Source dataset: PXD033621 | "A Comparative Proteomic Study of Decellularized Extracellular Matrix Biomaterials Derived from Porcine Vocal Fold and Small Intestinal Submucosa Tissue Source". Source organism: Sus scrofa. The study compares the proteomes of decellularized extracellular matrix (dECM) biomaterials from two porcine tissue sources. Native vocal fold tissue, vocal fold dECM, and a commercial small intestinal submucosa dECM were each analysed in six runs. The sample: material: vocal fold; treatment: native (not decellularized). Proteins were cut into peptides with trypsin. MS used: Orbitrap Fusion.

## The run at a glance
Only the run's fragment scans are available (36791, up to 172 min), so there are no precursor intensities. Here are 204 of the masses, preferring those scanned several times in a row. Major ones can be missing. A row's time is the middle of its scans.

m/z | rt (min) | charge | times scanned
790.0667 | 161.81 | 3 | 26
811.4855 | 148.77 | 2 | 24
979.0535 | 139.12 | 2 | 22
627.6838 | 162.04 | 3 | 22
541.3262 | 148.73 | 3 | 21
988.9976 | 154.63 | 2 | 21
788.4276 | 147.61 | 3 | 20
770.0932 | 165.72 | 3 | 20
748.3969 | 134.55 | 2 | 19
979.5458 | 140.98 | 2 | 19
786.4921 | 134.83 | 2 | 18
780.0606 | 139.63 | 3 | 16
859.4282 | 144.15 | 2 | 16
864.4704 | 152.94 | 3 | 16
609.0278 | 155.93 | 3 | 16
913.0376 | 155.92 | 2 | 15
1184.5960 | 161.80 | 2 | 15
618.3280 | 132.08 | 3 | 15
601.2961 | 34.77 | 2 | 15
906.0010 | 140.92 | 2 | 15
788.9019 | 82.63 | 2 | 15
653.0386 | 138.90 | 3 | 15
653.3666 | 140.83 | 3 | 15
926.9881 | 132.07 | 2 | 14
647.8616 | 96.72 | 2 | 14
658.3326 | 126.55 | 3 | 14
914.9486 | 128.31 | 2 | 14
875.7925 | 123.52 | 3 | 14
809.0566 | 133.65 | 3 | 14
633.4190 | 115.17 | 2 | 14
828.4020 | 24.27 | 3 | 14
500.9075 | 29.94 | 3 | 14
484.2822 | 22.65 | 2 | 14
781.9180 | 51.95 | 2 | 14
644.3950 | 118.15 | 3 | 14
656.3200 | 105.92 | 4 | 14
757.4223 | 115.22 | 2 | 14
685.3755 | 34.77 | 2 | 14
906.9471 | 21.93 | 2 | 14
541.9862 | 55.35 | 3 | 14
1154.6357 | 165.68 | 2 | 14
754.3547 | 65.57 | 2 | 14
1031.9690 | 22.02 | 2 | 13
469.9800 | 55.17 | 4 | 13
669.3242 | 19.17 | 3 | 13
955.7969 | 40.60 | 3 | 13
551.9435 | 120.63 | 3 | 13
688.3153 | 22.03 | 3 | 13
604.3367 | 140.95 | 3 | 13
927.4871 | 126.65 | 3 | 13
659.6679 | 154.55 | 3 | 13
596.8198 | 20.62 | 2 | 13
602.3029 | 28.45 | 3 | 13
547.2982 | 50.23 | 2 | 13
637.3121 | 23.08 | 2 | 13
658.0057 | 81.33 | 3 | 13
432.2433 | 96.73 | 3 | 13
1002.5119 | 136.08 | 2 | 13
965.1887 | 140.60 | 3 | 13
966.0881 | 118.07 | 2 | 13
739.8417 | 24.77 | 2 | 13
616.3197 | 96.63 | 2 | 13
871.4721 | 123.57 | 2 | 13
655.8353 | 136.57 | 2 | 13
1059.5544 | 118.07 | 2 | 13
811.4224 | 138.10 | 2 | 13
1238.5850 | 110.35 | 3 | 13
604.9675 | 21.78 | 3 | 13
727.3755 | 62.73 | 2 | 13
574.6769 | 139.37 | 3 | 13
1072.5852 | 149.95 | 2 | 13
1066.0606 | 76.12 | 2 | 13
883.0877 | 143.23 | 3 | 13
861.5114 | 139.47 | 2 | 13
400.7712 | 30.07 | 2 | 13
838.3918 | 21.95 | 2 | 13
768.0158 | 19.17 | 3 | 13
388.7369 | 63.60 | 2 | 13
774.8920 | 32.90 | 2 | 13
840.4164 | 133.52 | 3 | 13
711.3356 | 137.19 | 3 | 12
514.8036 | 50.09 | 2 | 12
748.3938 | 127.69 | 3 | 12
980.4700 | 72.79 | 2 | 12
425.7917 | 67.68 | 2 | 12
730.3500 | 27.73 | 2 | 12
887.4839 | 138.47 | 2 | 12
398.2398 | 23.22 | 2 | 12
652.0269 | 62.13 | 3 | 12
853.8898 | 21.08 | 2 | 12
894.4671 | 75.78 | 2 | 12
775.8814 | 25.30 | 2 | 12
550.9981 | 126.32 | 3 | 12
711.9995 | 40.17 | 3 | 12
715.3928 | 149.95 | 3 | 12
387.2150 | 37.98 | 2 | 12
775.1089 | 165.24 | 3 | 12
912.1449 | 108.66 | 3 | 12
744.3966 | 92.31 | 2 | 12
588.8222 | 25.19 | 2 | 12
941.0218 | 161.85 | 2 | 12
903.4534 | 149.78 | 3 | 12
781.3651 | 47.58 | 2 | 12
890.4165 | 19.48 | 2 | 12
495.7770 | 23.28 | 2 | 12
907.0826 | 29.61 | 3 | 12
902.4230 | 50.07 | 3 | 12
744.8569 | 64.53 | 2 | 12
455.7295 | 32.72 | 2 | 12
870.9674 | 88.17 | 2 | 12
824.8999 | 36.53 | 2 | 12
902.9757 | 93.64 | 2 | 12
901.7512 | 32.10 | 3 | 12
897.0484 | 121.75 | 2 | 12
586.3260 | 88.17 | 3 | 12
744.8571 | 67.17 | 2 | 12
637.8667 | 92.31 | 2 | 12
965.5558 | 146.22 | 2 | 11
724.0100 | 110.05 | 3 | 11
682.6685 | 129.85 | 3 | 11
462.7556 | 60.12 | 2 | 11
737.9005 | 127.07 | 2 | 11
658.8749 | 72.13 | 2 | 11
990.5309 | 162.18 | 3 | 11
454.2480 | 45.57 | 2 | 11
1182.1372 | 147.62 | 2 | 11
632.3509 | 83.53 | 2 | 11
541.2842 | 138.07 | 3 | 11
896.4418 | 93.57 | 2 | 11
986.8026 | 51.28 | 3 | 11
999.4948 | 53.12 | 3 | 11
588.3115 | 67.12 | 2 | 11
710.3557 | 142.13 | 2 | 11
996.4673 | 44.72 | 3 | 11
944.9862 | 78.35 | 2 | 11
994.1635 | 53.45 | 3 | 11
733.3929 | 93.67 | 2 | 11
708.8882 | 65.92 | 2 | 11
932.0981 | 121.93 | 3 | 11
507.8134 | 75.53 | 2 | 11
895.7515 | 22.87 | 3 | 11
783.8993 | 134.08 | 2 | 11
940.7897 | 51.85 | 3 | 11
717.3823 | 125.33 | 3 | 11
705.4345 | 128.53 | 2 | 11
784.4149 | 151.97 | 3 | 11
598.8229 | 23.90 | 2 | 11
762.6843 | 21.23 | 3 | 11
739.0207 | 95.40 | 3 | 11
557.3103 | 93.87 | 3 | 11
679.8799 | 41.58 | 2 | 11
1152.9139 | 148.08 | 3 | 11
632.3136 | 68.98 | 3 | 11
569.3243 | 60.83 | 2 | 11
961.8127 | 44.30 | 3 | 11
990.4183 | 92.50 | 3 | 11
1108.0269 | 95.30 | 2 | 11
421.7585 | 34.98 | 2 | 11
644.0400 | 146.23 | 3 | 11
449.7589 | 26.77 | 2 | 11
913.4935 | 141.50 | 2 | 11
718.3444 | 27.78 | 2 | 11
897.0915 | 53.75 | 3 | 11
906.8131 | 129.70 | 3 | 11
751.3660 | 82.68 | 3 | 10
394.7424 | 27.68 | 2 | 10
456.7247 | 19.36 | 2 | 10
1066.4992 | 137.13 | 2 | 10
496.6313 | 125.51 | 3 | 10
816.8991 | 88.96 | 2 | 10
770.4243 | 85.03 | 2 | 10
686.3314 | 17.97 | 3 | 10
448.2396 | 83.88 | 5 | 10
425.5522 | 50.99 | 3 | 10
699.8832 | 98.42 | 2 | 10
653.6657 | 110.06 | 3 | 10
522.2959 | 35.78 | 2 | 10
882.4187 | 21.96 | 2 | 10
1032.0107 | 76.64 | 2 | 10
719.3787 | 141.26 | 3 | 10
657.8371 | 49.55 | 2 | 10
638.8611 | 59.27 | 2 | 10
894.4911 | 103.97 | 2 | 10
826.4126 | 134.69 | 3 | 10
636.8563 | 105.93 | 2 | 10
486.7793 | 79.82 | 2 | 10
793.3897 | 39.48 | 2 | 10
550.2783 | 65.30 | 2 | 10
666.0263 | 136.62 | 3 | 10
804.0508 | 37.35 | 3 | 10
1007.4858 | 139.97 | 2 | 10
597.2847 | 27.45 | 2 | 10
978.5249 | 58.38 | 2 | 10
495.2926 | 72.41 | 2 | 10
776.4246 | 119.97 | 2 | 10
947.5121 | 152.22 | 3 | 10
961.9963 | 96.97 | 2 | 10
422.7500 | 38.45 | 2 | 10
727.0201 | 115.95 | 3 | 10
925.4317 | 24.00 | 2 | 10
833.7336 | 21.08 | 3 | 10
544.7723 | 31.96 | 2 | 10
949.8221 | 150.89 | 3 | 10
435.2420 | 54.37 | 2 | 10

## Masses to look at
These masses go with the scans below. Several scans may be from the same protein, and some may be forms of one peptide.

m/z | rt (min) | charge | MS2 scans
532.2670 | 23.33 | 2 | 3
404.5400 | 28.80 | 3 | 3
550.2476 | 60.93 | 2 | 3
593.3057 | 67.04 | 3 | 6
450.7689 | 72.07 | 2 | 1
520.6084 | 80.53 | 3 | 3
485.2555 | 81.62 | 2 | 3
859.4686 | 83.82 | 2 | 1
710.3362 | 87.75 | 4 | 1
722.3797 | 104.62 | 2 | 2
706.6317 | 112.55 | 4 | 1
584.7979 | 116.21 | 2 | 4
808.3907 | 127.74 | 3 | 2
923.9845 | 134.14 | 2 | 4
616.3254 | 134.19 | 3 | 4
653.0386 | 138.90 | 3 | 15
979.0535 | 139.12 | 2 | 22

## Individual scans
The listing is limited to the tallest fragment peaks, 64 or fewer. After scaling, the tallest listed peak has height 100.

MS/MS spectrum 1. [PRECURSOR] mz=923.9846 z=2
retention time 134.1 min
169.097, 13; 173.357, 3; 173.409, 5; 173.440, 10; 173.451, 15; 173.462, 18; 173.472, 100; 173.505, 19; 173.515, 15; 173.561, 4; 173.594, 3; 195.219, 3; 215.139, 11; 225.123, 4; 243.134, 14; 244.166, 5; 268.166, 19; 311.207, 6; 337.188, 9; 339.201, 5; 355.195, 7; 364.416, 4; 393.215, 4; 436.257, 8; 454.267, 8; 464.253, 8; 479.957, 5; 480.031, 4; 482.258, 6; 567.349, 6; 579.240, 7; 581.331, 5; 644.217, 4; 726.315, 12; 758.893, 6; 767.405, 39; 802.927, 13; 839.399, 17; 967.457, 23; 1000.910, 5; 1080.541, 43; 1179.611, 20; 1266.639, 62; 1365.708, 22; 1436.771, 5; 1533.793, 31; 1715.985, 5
What each peak is: 244.166 -> y2, 579.240 -> y5, 726.315 -> y6, 839.399 -> y7, 967.457 -> y8, 1080.541 -> y9, 1179.611 -> y10, 1266.639 -> y11, 1365.708 -> y12, 1533.793 -> y14, 767.405 -> y14^2+, 802.927 -> y15^2+, 243.134 -> b2, 482.258 -> b5, 581.331 -> b6, 758.893 -> y14-17^2+, 225.123 -> b2-18, 393.215 -> b4-18, 464.253 -> b5-18, 215.139 -> a2, 454.267 -> a5, 169.097 -> internal-AP, 268.166 -> internal-PAV, 339.201 -> internal-APAV, 355.195 -> internal-PAVS, 567.349 -> internal-PAVSVL
Candidates, best first: {"ELAPAVSVLQLFC[Carboxymethyl]SSPK": 0.99}
From: Coatomer subunit gamma (A0A8D0RMQ5)

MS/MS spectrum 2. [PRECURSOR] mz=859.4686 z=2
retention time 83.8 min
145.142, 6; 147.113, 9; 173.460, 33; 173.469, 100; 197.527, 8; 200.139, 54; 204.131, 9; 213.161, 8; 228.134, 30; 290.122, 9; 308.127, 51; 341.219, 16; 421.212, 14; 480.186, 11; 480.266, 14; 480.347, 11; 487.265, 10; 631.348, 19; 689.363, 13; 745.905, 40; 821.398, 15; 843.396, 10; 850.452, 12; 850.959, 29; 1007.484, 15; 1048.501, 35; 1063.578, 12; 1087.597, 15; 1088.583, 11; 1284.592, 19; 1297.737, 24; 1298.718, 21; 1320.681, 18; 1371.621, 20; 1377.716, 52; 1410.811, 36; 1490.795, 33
What each peak is: 147.113 -> y1, 308.127 -> y2, 421.212 -> y3, 631.348 -> y5, 1377.716 -> y12, 689.363 -> y12^2+, 1490.795 -> y13, 745.905 -> y13^2+, 228.134 -> b2, 341.219 -> b3, 1087.597 -> b10, 1297.737 -> b12, 1410.811 -> b13, 200.139 -> a2, 850.959 -> precursor-17^2+
Candidates, best first: {"NILGGTVFREPIIC[Carboxymethyl]K": 0.99}
From: Isocitrate dehydrogenase [NADP], mitochondrial (IDH2, P33198)

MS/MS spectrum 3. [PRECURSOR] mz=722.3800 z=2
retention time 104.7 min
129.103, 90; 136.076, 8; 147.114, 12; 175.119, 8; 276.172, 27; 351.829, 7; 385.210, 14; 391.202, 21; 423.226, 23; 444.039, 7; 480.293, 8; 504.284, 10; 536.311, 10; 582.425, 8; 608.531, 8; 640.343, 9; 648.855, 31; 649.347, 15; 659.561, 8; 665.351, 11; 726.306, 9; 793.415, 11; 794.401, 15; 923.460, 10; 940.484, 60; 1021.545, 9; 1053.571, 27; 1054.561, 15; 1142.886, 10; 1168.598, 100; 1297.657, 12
What each peak is: 147.114 -> y1, 423.226 -> y3, 536.311 -> y4, 665.351 -> y5, 793.415 -> y6, 940.484 -> y7, 1053.571 -> y8, 648.855 -> y10^2+, 276.172 -> b2, 391.202 -> b3, 504.284 -> b4, 1021.545 -> b8, 1168.598 -> b9, 1297.657 -> b10, 129.103 -> y1-18, 923.460 -> y7-17, 640.343 -> y10-17^2+
Candidates, best first: {"FKDIFQEIFEK": 0.99}
From: Isocitrate dehydrogenase [NADP], mitochondrial (IDH2, P33198)

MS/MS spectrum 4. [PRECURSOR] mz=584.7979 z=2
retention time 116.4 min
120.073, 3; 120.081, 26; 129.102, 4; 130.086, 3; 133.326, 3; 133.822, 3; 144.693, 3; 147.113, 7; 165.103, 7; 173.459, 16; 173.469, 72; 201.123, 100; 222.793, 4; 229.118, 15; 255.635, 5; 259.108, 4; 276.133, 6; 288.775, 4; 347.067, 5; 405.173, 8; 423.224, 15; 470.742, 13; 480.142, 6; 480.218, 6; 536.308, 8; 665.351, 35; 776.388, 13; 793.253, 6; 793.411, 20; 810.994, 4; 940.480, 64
Against scan 3, this peptide measures about 275.16 Da lighter. Recurring here: scan 3's y1, y3, y4, y5, y6 and y7. Shifted by that mass: scan 3's b4 to 229.118 (b2 here).
What each peak is: 147.113 -> y1, 423.224 -> y3, 536.308 -> y4, 665.351 -> y5, 793.411 -> y6, 940.480 -> y7, 470.742 -> y7^2+, 229.118 -> b2, 129.102 -> y1-18, 130.086 -> y1-17, 776.388 -> y6-17, 201.123 -> a2, 276.133 -> internal-FQ, 120.081 -> immonium F
Candidates, best first: {"DIFQEIFEK": 0.99}
From: Isocitrate dehydrogenase [NADP], mitochondrial (IDH2, P33198)

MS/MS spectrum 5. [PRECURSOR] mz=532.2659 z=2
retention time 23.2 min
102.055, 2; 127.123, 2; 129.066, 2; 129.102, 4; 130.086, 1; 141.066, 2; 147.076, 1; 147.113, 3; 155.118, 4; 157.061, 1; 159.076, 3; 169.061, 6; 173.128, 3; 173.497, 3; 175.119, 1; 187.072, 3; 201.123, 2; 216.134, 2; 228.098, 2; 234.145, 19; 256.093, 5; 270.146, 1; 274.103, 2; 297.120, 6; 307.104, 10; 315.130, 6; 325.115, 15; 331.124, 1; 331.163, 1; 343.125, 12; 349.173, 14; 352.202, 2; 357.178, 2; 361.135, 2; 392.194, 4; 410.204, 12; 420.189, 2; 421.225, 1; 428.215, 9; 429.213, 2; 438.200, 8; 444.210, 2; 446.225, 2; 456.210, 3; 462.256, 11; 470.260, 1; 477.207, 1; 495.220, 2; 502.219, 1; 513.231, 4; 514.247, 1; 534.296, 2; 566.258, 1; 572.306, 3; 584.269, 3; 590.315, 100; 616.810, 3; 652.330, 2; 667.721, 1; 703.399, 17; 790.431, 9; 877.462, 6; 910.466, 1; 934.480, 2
What each peak is: 147.113 -> y1, 234.145 -> y2, 349.173 -> y3, 462.256 -> y4, 590.315 -> y6, 703.399 -> y7, 352.202 -> y7^2+, 790.431 -> y8, 877.462 -> y9, 934.480 -> y10, 187.072 -> b2, 274.103 -> b3, 361.135 -> b4, 129.102 -> y1-18, 130.086 -> y1-17, 216.134 -> y2-18, 331.163 -> y3-18, 572.306 -> y6-18, 169.061 -> b2-18, 256.093 -> b3-18, 343.125 -> b4-18, 456.210 -> b5-18, 513.231 -> b6-18, 584.269 -> b7-18, 102.055 -> a1, 159.076 -> a2, 129.066 -> internal-GA, 173.128 -> internal-SI-28, 201.123 -> internal-SI, 357.178 -> internal-GAID
Candidates, best first: {"EGSSIGAIDSK": 0.99}
From: Citrate synthase, mitochondrial (CS, P00889)

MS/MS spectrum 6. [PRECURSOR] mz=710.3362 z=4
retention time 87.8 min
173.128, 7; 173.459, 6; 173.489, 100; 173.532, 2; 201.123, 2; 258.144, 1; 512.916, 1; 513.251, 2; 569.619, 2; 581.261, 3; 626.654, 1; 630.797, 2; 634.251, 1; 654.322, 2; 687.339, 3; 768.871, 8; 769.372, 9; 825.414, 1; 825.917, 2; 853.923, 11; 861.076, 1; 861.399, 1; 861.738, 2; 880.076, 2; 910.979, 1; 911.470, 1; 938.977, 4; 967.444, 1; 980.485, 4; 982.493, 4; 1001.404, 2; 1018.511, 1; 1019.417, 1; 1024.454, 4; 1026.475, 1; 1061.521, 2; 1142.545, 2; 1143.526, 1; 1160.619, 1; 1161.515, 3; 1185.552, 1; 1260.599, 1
What each peak is: 634.251 -> y4, 967.444 -> y7, 1024.454 -> y8, 1161.515 -> y9, 581.261 -> y9^2+, 1260.599 -> y10, 630.797 -> y10^2+, 687.339 -> y11^2+, 768.871 -> y12^2+, 512.916 -> y12^3+, 825.414 -> y13^2+, 853.923 -> y14^2+, 569.619 -> y14^3+, 938.977 -> y16^2+, 982.493 -> y17^2+, 1061.521 -> y19^2+, 1185.552 -> y21^2+, 861.076 -> y23^3+, 880.076 -> y24^3+, 201.123 -> b2, 258.144 -> b3, 1019.417 -> b11, 1001.404 -> b11-18, 173.128 -> a2, 513.251 -> y12^3+ M+1, 769.372 -> y12^2+ M+1, 825.917 -> y13^2+ M+1
Candidates, best first: {"SLGPNSC[Carboxymethyl]SASGLGLYIVHGPHVYC[Carboxymethyl]YK": 0.99}
From: Hemopexin (HPX, P50828)

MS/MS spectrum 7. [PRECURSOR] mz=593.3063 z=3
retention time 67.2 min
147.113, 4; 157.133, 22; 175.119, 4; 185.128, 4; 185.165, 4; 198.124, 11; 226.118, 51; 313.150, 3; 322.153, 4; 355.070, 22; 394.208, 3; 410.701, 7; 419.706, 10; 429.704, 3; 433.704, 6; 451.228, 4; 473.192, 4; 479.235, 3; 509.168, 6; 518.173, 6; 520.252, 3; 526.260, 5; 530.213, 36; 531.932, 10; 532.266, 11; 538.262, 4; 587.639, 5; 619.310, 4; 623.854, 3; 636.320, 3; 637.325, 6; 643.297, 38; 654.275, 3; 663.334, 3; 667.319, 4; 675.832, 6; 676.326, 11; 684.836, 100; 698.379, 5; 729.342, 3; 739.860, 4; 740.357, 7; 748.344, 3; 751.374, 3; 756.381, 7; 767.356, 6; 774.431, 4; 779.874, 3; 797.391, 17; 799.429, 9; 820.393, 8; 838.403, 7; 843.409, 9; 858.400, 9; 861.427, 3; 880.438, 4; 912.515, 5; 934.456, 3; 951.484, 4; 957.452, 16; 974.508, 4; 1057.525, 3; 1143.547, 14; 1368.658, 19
What each peak is: 175.119 -> y1, 473.192 -> y3, 530.213 -> y4, 643.297 -> y5, 322.153 -> y5^2+, 756.381 -> y6, 843.409 -> y7, 957.452 -> y8, 479.235 -> y8^2+, 1143.547 -> y10, 1368.658 -> y12, 684.836 -> y12^2+, 797.391 -> y14^2+, 531.932 -> y14^3+, 185.128 -> b2, 520.252 -> y9-17^2+, 675.832 -> y12-18^2+, 676.326 -> y12-17^2+, 739.860 -> y13-18^2+, 740.357 -> y13-17^2+, 157.133 -> a2, 198.124 -> internal-PQ-28, 226.118 -> internal-PQ, 313.150 -> internal-PQS, 451.228 -> internal-PQPQ, 526.260 -> internal-PQSVN, 538.262 -> internal-PQPQS, 637.325 -> internal-PQPQSV, 532.266 -> y14^3+ M+1
Candidates, best first: {"ALPQPQSVNSLLGC[Carboxymethyl]HR": 0.99}
From: Hemopexin (HPX, P50828)

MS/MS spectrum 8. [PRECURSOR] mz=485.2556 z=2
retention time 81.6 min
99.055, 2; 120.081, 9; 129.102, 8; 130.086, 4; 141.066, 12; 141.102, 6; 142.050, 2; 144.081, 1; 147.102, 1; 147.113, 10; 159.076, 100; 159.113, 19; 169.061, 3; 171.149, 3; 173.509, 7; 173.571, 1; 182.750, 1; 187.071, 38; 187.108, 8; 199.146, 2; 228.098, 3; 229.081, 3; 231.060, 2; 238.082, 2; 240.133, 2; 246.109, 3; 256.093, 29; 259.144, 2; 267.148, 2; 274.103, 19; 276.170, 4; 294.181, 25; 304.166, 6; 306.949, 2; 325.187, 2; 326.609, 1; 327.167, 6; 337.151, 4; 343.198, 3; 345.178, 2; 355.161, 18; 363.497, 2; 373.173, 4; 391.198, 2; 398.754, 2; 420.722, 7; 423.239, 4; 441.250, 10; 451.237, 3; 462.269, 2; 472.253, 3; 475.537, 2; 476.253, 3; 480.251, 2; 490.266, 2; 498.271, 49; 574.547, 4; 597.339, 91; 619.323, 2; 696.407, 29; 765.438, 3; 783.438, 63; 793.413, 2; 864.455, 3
What each peak is: 147.113 -> y1, 294.181 -> y2, 441.250 -> y3, 498.271 -> y4, 597.339 -> y5, 696.407 -> y6, 783.438 -> y7, 187.071 -> b2, 274.103 -> b3, 373.173 -> b4, 129.102 -> y1-18, 130.086 -> y1-17, 276.170 -> y2-18, 423.239 -> y3-18, 169.061 -> b2-18, 256.093 -> b3-18, 355.161 -> b4-18, 159.076 -> a2, 246.109 -> a3, 345.178 -> a4, 476.253 -> precursor-18^2+, 159.113 -> internal-SV-28, 171.149 -> internal-VV-28, 187.108 -> internal-SV, 199.146 -> internal-VV, 304.166 -> internal-VGF, 343.198 -> internal-SVVG, 451.237 -> internal-VGFF, 120.081 -> immonium F
Candidates, best first: {"DASVVGFFK": 0.99}
From: Protein disulfide-isomerase (grp-58, E1CAJ5)

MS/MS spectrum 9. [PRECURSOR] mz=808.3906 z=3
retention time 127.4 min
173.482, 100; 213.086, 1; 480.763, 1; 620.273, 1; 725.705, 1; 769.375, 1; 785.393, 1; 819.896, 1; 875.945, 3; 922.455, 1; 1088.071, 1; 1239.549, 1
What each peak is: 785.393 -> y7, 922.455 -> y8, 1239.549 -> y11, 620.273 -> y11^2+, 875.945 -> y16^2+, 1088.071 -> y20^2+, 819.896 -> b15^2+
Candidates, best first: {"C[Carboxymethyl]SPDLVLTALLSDN[Deamidated]HGATYAFR": 0.55}
From: Hemopexin (HPX, P50828), if the peptide is right

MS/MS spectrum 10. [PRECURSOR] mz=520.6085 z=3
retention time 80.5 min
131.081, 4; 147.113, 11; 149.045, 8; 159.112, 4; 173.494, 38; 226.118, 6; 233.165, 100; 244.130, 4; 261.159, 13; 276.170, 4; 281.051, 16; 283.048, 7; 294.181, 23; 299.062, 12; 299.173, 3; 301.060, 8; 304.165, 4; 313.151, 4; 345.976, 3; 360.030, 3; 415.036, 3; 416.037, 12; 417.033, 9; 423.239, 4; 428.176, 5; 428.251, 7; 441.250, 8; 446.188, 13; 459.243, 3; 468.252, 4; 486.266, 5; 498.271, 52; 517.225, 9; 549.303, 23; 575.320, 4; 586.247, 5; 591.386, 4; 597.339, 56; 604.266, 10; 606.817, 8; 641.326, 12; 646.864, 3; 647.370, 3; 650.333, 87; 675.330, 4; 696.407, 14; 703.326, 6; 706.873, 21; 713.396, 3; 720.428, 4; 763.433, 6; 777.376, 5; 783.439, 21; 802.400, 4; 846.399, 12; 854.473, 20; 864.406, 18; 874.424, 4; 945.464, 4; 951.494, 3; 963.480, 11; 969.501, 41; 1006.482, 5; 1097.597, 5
Against scan 8, the neutral mass is about 590.31 Da heavier. The peaks in common include scan 8's y1, y2, y3, y4, y5, y6 and y7. Moved by the same mass: scan 8's b2 to 777.376 (b7 here), b3 to 864.406 (b8 here), b4 to 963.480 (b9 here).
What each peak is: 147.113 -> y1, 294.181 -> y2, 441.250 -> y3, 498.271 -> y4, 597.339 -> y5, 299.173 -> y5^2+, 696.407 -> y6, 783.439 -> y7, 854.473 -> y8, 969.501 -> y9, 1097.597 -> y10, 549.303 -> y10^2+, 606.817 -> y11^2+, 650.333 -> y12^2+, 706.873 -> y13^2+, 261.159 -> b2, 777.376 -> b7, 864.406 -> b8, 963.480 -> b9, 276.170 -> y2-18, 423.239 -> y3-18, 951.494 -> y9-18, 641.326 -> y12-18^2+, 846.399 -> b8-18, 945.464 -> b9-18, 233.165 -> a2, 244.130 -> internal-DK, 304.165 -> internal-VGF, 446.188 -> internal-SDKD
Candidates, best first: {"FISDKDASVVGFFK": 0.99}
From: Protein disulfide-isomerase (grp-58, E1CAJ5)
Likely co-fragmented peptide: RIESLNEEIAFLK, 3+, precursor 521.29. Ions: 486.266 -> b4, 591.386 -> y5, 713.396 -> b6, 720.428 -> y6

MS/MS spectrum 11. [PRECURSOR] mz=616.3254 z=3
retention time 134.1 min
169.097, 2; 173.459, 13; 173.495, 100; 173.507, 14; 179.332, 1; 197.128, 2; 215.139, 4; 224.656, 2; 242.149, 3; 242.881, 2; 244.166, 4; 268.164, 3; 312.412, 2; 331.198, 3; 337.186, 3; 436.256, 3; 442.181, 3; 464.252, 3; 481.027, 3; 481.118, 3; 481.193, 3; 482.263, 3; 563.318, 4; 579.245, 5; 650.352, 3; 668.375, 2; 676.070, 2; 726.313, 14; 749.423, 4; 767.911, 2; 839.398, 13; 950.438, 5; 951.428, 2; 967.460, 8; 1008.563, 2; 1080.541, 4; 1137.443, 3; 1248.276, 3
The same neutral mass as scan 1, in a different charge state and at about the same time. Shared peaks include scan 1's b5, y2, y5, y6, y7, y8 and y9.
What each peak is: 244.166 -> y2, 331.198 -> y3, 579.245 -> y5, 726.313 -> y6, 839.398 -> y7, 967.460 -> y8, 1080.541 -> y9, 482.263 -> b5, 950.438 -> y8-17, 464.252 -> b5-18, 563.318 -> b6-18, 650.352 -> b7-18, 749.423 -> b8-18, 215.139 -> a2, 268.164 -> internal-PAV
Candidates, best first: {"ELAPAVSVLQLFC[Carboxymethyl]SSPK": 0.99}
From: Coatomer subunit gamma (A0A8D0RMQ5)

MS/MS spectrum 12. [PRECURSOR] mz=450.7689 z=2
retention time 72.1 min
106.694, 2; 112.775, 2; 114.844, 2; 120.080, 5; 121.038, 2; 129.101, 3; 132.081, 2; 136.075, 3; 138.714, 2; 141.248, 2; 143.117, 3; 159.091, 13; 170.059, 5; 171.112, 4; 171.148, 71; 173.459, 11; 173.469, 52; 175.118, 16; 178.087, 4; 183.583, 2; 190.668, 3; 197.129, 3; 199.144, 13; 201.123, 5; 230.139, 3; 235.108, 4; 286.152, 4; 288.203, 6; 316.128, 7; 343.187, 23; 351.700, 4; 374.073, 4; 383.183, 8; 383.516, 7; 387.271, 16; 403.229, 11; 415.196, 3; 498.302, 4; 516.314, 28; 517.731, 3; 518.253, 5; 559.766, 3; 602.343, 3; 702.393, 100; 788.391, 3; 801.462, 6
What each peak is: 175.118 -> y1, 288.203 -> y2, 387.271 -> y3, 516.314 -> y4, 702.393 -> y5, 351.700 -> y5^2+, 801.462 -> y6, 199.144 -> b2, 498.302 -> y4-18, 343.187 -> y5-17^2+, 171.148 -> a2, 316.128 -> internal-WE, 415.196 -> internal-VWE, 159.091 -> immonium W
Candidates, best first: {"VVWEVLR": 0.99}
From: Kelch like family member 23 (SSB, A0A8D1RS28)

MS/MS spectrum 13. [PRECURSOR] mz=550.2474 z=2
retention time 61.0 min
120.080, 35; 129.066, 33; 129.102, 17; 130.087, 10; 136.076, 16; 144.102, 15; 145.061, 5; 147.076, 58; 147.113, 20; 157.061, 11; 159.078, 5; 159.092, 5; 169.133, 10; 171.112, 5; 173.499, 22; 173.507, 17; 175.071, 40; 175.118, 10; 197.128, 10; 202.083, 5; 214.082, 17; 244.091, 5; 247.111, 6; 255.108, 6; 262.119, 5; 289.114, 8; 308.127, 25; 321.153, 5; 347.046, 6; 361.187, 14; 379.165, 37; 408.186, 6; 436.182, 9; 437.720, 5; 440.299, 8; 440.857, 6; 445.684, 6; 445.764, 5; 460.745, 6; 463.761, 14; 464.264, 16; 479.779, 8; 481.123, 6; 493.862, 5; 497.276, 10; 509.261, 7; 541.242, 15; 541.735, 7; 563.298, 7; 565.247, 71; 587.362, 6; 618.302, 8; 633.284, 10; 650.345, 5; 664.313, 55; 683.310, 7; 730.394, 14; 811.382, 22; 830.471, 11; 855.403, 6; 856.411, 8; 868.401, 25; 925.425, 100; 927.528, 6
What each peak is: 147.113 -> y1, 308.127 -> y2, 379.165 -> y3, 565.247 -> y4, 664.313 -> y5, 811.382 -> y6, 868.401 -> y7, 925.425 -> y8, 175.071 -> b2, 289.114 -> b4, 436.182 -> b5, 129.102 -> y1-18, 130.087 -> y1-17, 157.061 -> b2-18, 214.082 -> b3-18, 147.076 -> a2, 408.186 -> a5, 541.242 -> precursor-18^2+, 541.735 -> precursor-17^2+, 145.061 -> internal-SG, 202.083 -> internal-SGG, 262.119 -> internal-GGF, 361.187 -> internal-GGFV, 120.080 -> immonium F, 159.092 -> immonium W
Candidates, best first: {"SSGGFVWAC[Carboxymethyl]K": 0.99}
From: Isocitrate dehydrogenase [NADP], mitochondrial (IDH2, P33198)

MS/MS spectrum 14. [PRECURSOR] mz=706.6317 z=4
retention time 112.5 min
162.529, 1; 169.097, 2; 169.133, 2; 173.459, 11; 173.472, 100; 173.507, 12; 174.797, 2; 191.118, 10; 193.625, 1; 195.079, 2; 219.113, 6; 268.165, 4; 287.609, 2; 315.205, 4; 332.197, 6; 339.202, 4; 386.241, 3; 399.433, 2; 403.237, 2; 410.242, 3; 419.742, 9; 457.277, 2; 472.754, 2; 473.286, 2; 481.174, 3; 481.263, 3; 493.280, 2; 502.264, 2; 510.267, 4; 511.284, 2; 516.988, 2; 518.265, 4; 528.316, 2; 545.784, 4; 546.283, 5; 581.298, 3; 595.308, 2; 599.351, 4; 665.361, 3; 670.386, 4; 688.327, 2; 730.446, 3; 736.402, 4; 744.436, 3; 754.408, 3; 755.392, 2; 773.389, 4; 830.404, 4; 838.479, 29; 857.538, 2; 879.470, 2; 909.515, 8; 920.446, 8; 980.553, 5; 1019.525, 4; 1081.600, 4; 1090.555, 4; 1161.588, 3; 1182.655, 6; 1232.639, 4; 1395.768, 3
What each peak is: 315.205 -> y3, 386.241 -> y4, 193.625 -> y4^2+, 457.277 -> y5, 528.316 -> y6, 599.351 -> y7, 670.386 -> y8, 838.479 -> y10, 419.742 -> y10^2+, 909.515 -> y11, 980.553 -> y12, 1081.600 -> y13, 1182.655 -> y14, 1395.768 -> y17, 219.113 -> b2, 332.197 -> b3, 403.237 -> b4, 518.265 -> b5, 773.389 -> b8, 920.446 -> b9, 1019.525 -> b10, 1090.555 -> b11, 1161.588 -> b12, 1232.639 -> b13, 511.284 -> y6-17, 191.118 -> a2, 169.097 -> internal-AP, 268.165 -> internal-APV, 339.202 -> internal-AAPV, 410.242 -> internal-PVAAA, 502.264 -> internal-PSAFV
Candidates, best first: {"AFLADPSAFVAAAPVAAATTAAPAAAAAAPAK": 0.99}
From: Large ribosomal subunit protein uL10 (RPLP0, Q29214)

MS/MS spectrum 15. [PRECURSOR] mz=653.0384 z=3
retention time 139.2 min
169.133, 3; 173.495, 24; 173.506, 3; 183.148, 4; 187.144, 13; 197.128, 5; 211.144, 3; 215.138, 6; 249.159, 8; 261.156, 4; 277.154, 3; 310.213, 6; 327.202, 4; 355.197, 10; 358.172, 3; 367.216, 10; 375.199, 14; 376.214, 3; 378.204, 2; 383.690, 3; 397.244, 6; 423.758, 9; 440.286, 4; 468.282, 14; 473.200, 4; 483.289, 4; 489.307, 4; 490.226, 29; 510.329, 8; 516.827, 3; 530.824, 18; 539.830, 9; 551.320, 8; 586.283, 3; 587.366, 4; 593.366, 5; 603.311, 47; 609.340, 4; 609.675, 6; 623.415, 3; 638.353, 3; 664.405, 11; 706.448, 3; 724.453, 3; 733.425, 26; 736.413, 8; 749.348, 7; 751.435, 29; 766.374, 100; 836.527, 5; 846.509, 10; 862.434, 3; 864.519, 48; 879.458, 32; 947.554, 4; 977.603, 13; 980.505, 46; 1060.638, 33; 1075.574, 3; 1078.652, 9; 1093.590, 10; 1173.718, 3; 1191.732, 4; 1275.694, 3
What each peak is: 261.156 -> y2, 375.199 -> y3, 490.226 -> y4, 603.311 -> y5, 766.374 -> y6, 383.690 -> y6^2+, 879.458 -> y7, 980.505 -> y8, 1093.590 -> y9, 211.144 -> b2, 355.197 -> b4, 468.282 -> b5, 664.405 -> b7, 751.435 -> b8, 864.519 -> b9, 977.603 -> b10, 1078.652 -> b11, 1191.732 -> b12, 358.172 -> y3-17, 473.200 -> y4-17, 586.283 -> y5-17, 749.348 -> y6-17, 862.434 -> y7-17, 1075.574 -> y9-18, 1275.694 -> y11-18, 638.353 -> y11-18^2+, 736.413 -> y13-18^2+, 733.425 -> b8-18, 846.509 -> b9-18, 1060.638 -> b11-18, 1173.718 -> b12-18, 183.148 -> a2, 327.202 -> a4, 440.286 -> a5, 836.527 -> a9, 169.133 -> internal-PV-28, 187.144 -> internal-LT-28, 197.128 -> internal-PV, 215.138 -> internal-LT, 249.159 -> internal-LY-28, 277.154 -> internal-LY, 310.213 -> internal-LPV, 378.204 -> internal-TLY, 397.244 -> internal-LPVS, 510.329 -> internal-PVSLL, 551.320 -> internal-PSGLPV
Candidates, best first: {"LPSGLPVSLLTLYLDNNK": 0.99}
From: Lumican (LUM, A0A8D1H059)

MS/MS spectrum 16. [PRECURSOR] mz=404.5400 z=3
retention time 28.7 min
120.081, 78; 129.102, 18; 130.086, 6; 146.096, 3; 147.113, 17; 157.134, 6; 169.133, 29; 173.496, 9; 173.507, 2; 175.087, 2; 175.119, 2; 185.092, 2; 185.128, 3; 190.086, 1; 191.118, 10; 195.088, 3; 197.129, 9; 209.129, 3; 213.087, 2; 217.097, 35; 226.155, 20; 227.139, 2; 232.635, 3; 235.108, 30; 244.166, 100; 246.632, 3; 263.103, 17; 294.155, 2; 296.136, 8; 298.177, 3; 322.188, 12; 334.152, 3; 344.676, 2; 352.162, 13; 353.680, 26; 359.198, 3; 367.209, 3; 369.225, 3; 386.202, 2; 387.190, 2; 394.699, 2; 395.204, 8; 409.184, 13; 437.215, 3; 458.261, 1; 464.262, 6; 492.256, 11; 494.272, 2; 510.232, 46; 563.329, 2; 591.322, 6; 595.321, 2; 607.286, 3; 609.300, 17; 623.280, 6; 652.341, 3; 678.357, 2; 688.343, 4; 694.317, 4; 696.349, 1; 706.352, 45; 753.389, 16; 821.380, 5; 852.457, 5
What each peak is: 147.113 -> y1, 244.166 -> y2, 458.261 -> y4, 595.321 -> y5, 652.341 -> y6, 753.389 -> y7, 852.457 -> y8, 263.103 -> b2, 129.102 -> y1-18, 130.086 -> y1-17, 226.155 -> y2-18, 227.139 -> y2-17, 235.108 -> a2, 294.155 -> internal-GHV, 296.136 -> internal-TGH, 298.177 -> internal-PVT, 352.162 -> internal-HVD, 395.204 -> internal-VTGH, 409.184 -> internal-GHVD, 492.256 -> internal-PVTGH, 591.322 -> internal-PVTGHV, 120.081 -> immonium F
Candidates, best first: {"FDPVTGHVDPK": 0.99}
From: Hemopexin (HPX, P50828)

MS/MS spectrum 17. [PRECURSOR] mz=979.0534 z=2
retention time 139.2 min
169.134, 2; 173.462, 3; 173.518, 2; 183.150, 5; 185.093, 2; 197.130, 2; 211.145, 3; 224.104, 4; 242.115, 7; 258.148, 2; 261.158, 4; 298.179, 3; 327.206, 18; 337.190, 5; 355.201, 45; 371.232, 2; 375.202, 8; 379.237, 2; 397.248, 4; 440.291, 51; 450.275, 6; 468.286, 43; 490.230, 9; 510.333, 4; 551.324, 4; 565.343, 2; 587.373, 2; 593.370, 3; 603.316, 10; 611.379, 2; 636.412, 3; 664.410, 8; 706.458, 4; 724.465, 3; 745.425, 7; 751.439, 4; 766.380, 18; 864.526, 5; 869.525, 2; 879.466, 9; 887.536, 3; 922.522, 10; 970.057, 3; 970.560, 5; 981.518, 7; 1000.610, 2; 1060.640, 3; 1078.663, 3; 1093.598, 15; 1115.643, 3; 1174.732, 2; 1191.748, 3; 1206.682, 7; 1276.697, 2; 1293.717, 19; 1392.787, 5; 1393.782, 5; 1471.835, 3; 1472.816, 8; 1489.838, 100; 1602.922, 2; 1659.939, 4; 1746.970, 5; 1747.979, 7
Same neutral mass as scan 15, in a different charge state and at about the same time. Shared peaks include scan 15's b12, y2, y3, y4, y5, y6, y7 and y9.
What each peak is: 261.158 -> y2, 375.202 -> y3, 490.230 -> y4, 603.316 -> y5, 766.380 -> y6, 879.466 -> y7, 1093.598 -> y9, 1206.682 -> y10, 1293.717 -> y11, 1392.787 -> y12, 1489.838 -> y13, 745.425 -> y13^2+, 1602.922 -> y14, 1659.939 -> y15, 1746.970 -> y16, 922.522 -> y17^2+, 211.145 -> b2, 298.179 -> b3, 355.201 -> b4, 468.286 -> b5, 565.343 -> b6, 664.410 -> b7, 751.439 -> b8, 864.526 -> b9, 1078.663 -> b11, 1191.748 -> b12, 1276.697 -> y11-17, 1471.835 -> y13-18, 1472.816 -> y13-17, 337.190 -> b4-18, 450.275 -> b5-18, 183.150 -> a2, 327.206 -> a4, 440.291 -> a5, 636.412 -> a7, 970.057 -> precursor-18^2+, 169.134 -> internal-PV-28, 185.093 -> internal-PS, 197.130 -> internal-PV, 224.104 -> internal-PSG-18, 242.115 -> internal-PSG, 258.148 -> internal-SGL, 397.248 -> internal-LPVS, 510.333 -> internal-PVSLL, 551.324 -> internal-PSGLPV, 611.379 -> internal-PVSLLT, 970.560 -> precursor-18^2+ M+1, 1393.782 -> y12 M+1, 1747.979 -> y16 M+1
Candidates, best first: {"LPSGLPVSLLTLYLDNNK": 0.99}
From: Lumican (LUM, A0A8D1H059)

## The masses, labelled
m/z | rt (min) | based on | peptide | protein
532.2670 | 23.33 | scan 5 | EGSSIGAIDSK | CS
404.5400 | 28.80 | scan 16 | FDPVTGHVDPK | HPX
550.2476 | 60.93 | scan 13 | SSGGFVWAC[Carboxymethyl]K | IDH2
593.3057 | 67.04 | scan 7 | ALPQPQSVNSLLGC[Carboxymethyl]HR | HPX
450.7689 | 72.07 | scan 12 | VVWEVLR | SSB
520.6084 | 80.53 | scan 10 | FISDKDASVVGFFK | grp-58
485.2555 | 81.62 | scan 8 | DASVVGFFK | grp-58
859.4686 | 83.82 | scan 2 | NILGGTVFREPIIC[Carboxymethyl]K | IDH2
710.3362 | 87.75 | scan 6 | SLGPNSC[Carboxymethyl]SASGLGLYIVHGPHVYC[Carboxymethyl]YK | HPX
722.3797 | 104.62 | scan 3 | FKDIFQEIFEK | IDH2
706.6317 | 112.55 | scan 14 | AFLADPSAFVAAAPVAAATTAAPAAAAAAPAK | RPLP0
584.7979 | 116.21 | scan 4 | DIFQEIFEK | IDH2
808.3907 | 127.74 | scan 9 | C[Carboxymethyl]SPDLVLTALLSDN[Deamidated]HGATYAFR (uncertain) | HPX, if the peptide is right
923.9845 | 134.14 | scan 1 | ELAPAVSVLQLFC[Carboxymethyl]SSPK | Coatomer subunit gamma (A0A8D0RMQ5)
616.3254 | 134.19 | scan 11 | ELAPAVSVLQLFC[Carboxymethyl]SSPK | Coatomer subunit gamma (A0A8D0RMQ5)
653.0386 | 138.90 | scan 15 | LPSGLPVSLLTLYLDNNK | LUM
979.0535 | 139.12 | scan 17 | LPSGLPVSLLTLYLDNNK | LUM

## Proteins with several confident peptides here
- Scans 2, 3, 4 and 13: 4 peptides of Isocitrate dehydrogenase [NADP], mitochondrial (IDH2, P33198). These scans cover residues 110-124, 231-241 and 269-278 of its 421 residues.
- Scans 6, 7 and 16: 3 peptides of Hemopexin (HPX, P50828). These scans cover residues 210-220, 405-430 and 440-455 of its 459 residues. Scan 9 may belong here too.
- Scans 8 and 10: 2 peptides of Protein disulfide-isomerase (grp-58, E1CAJ5). These scans cover residues 148-161 of its 505 residues.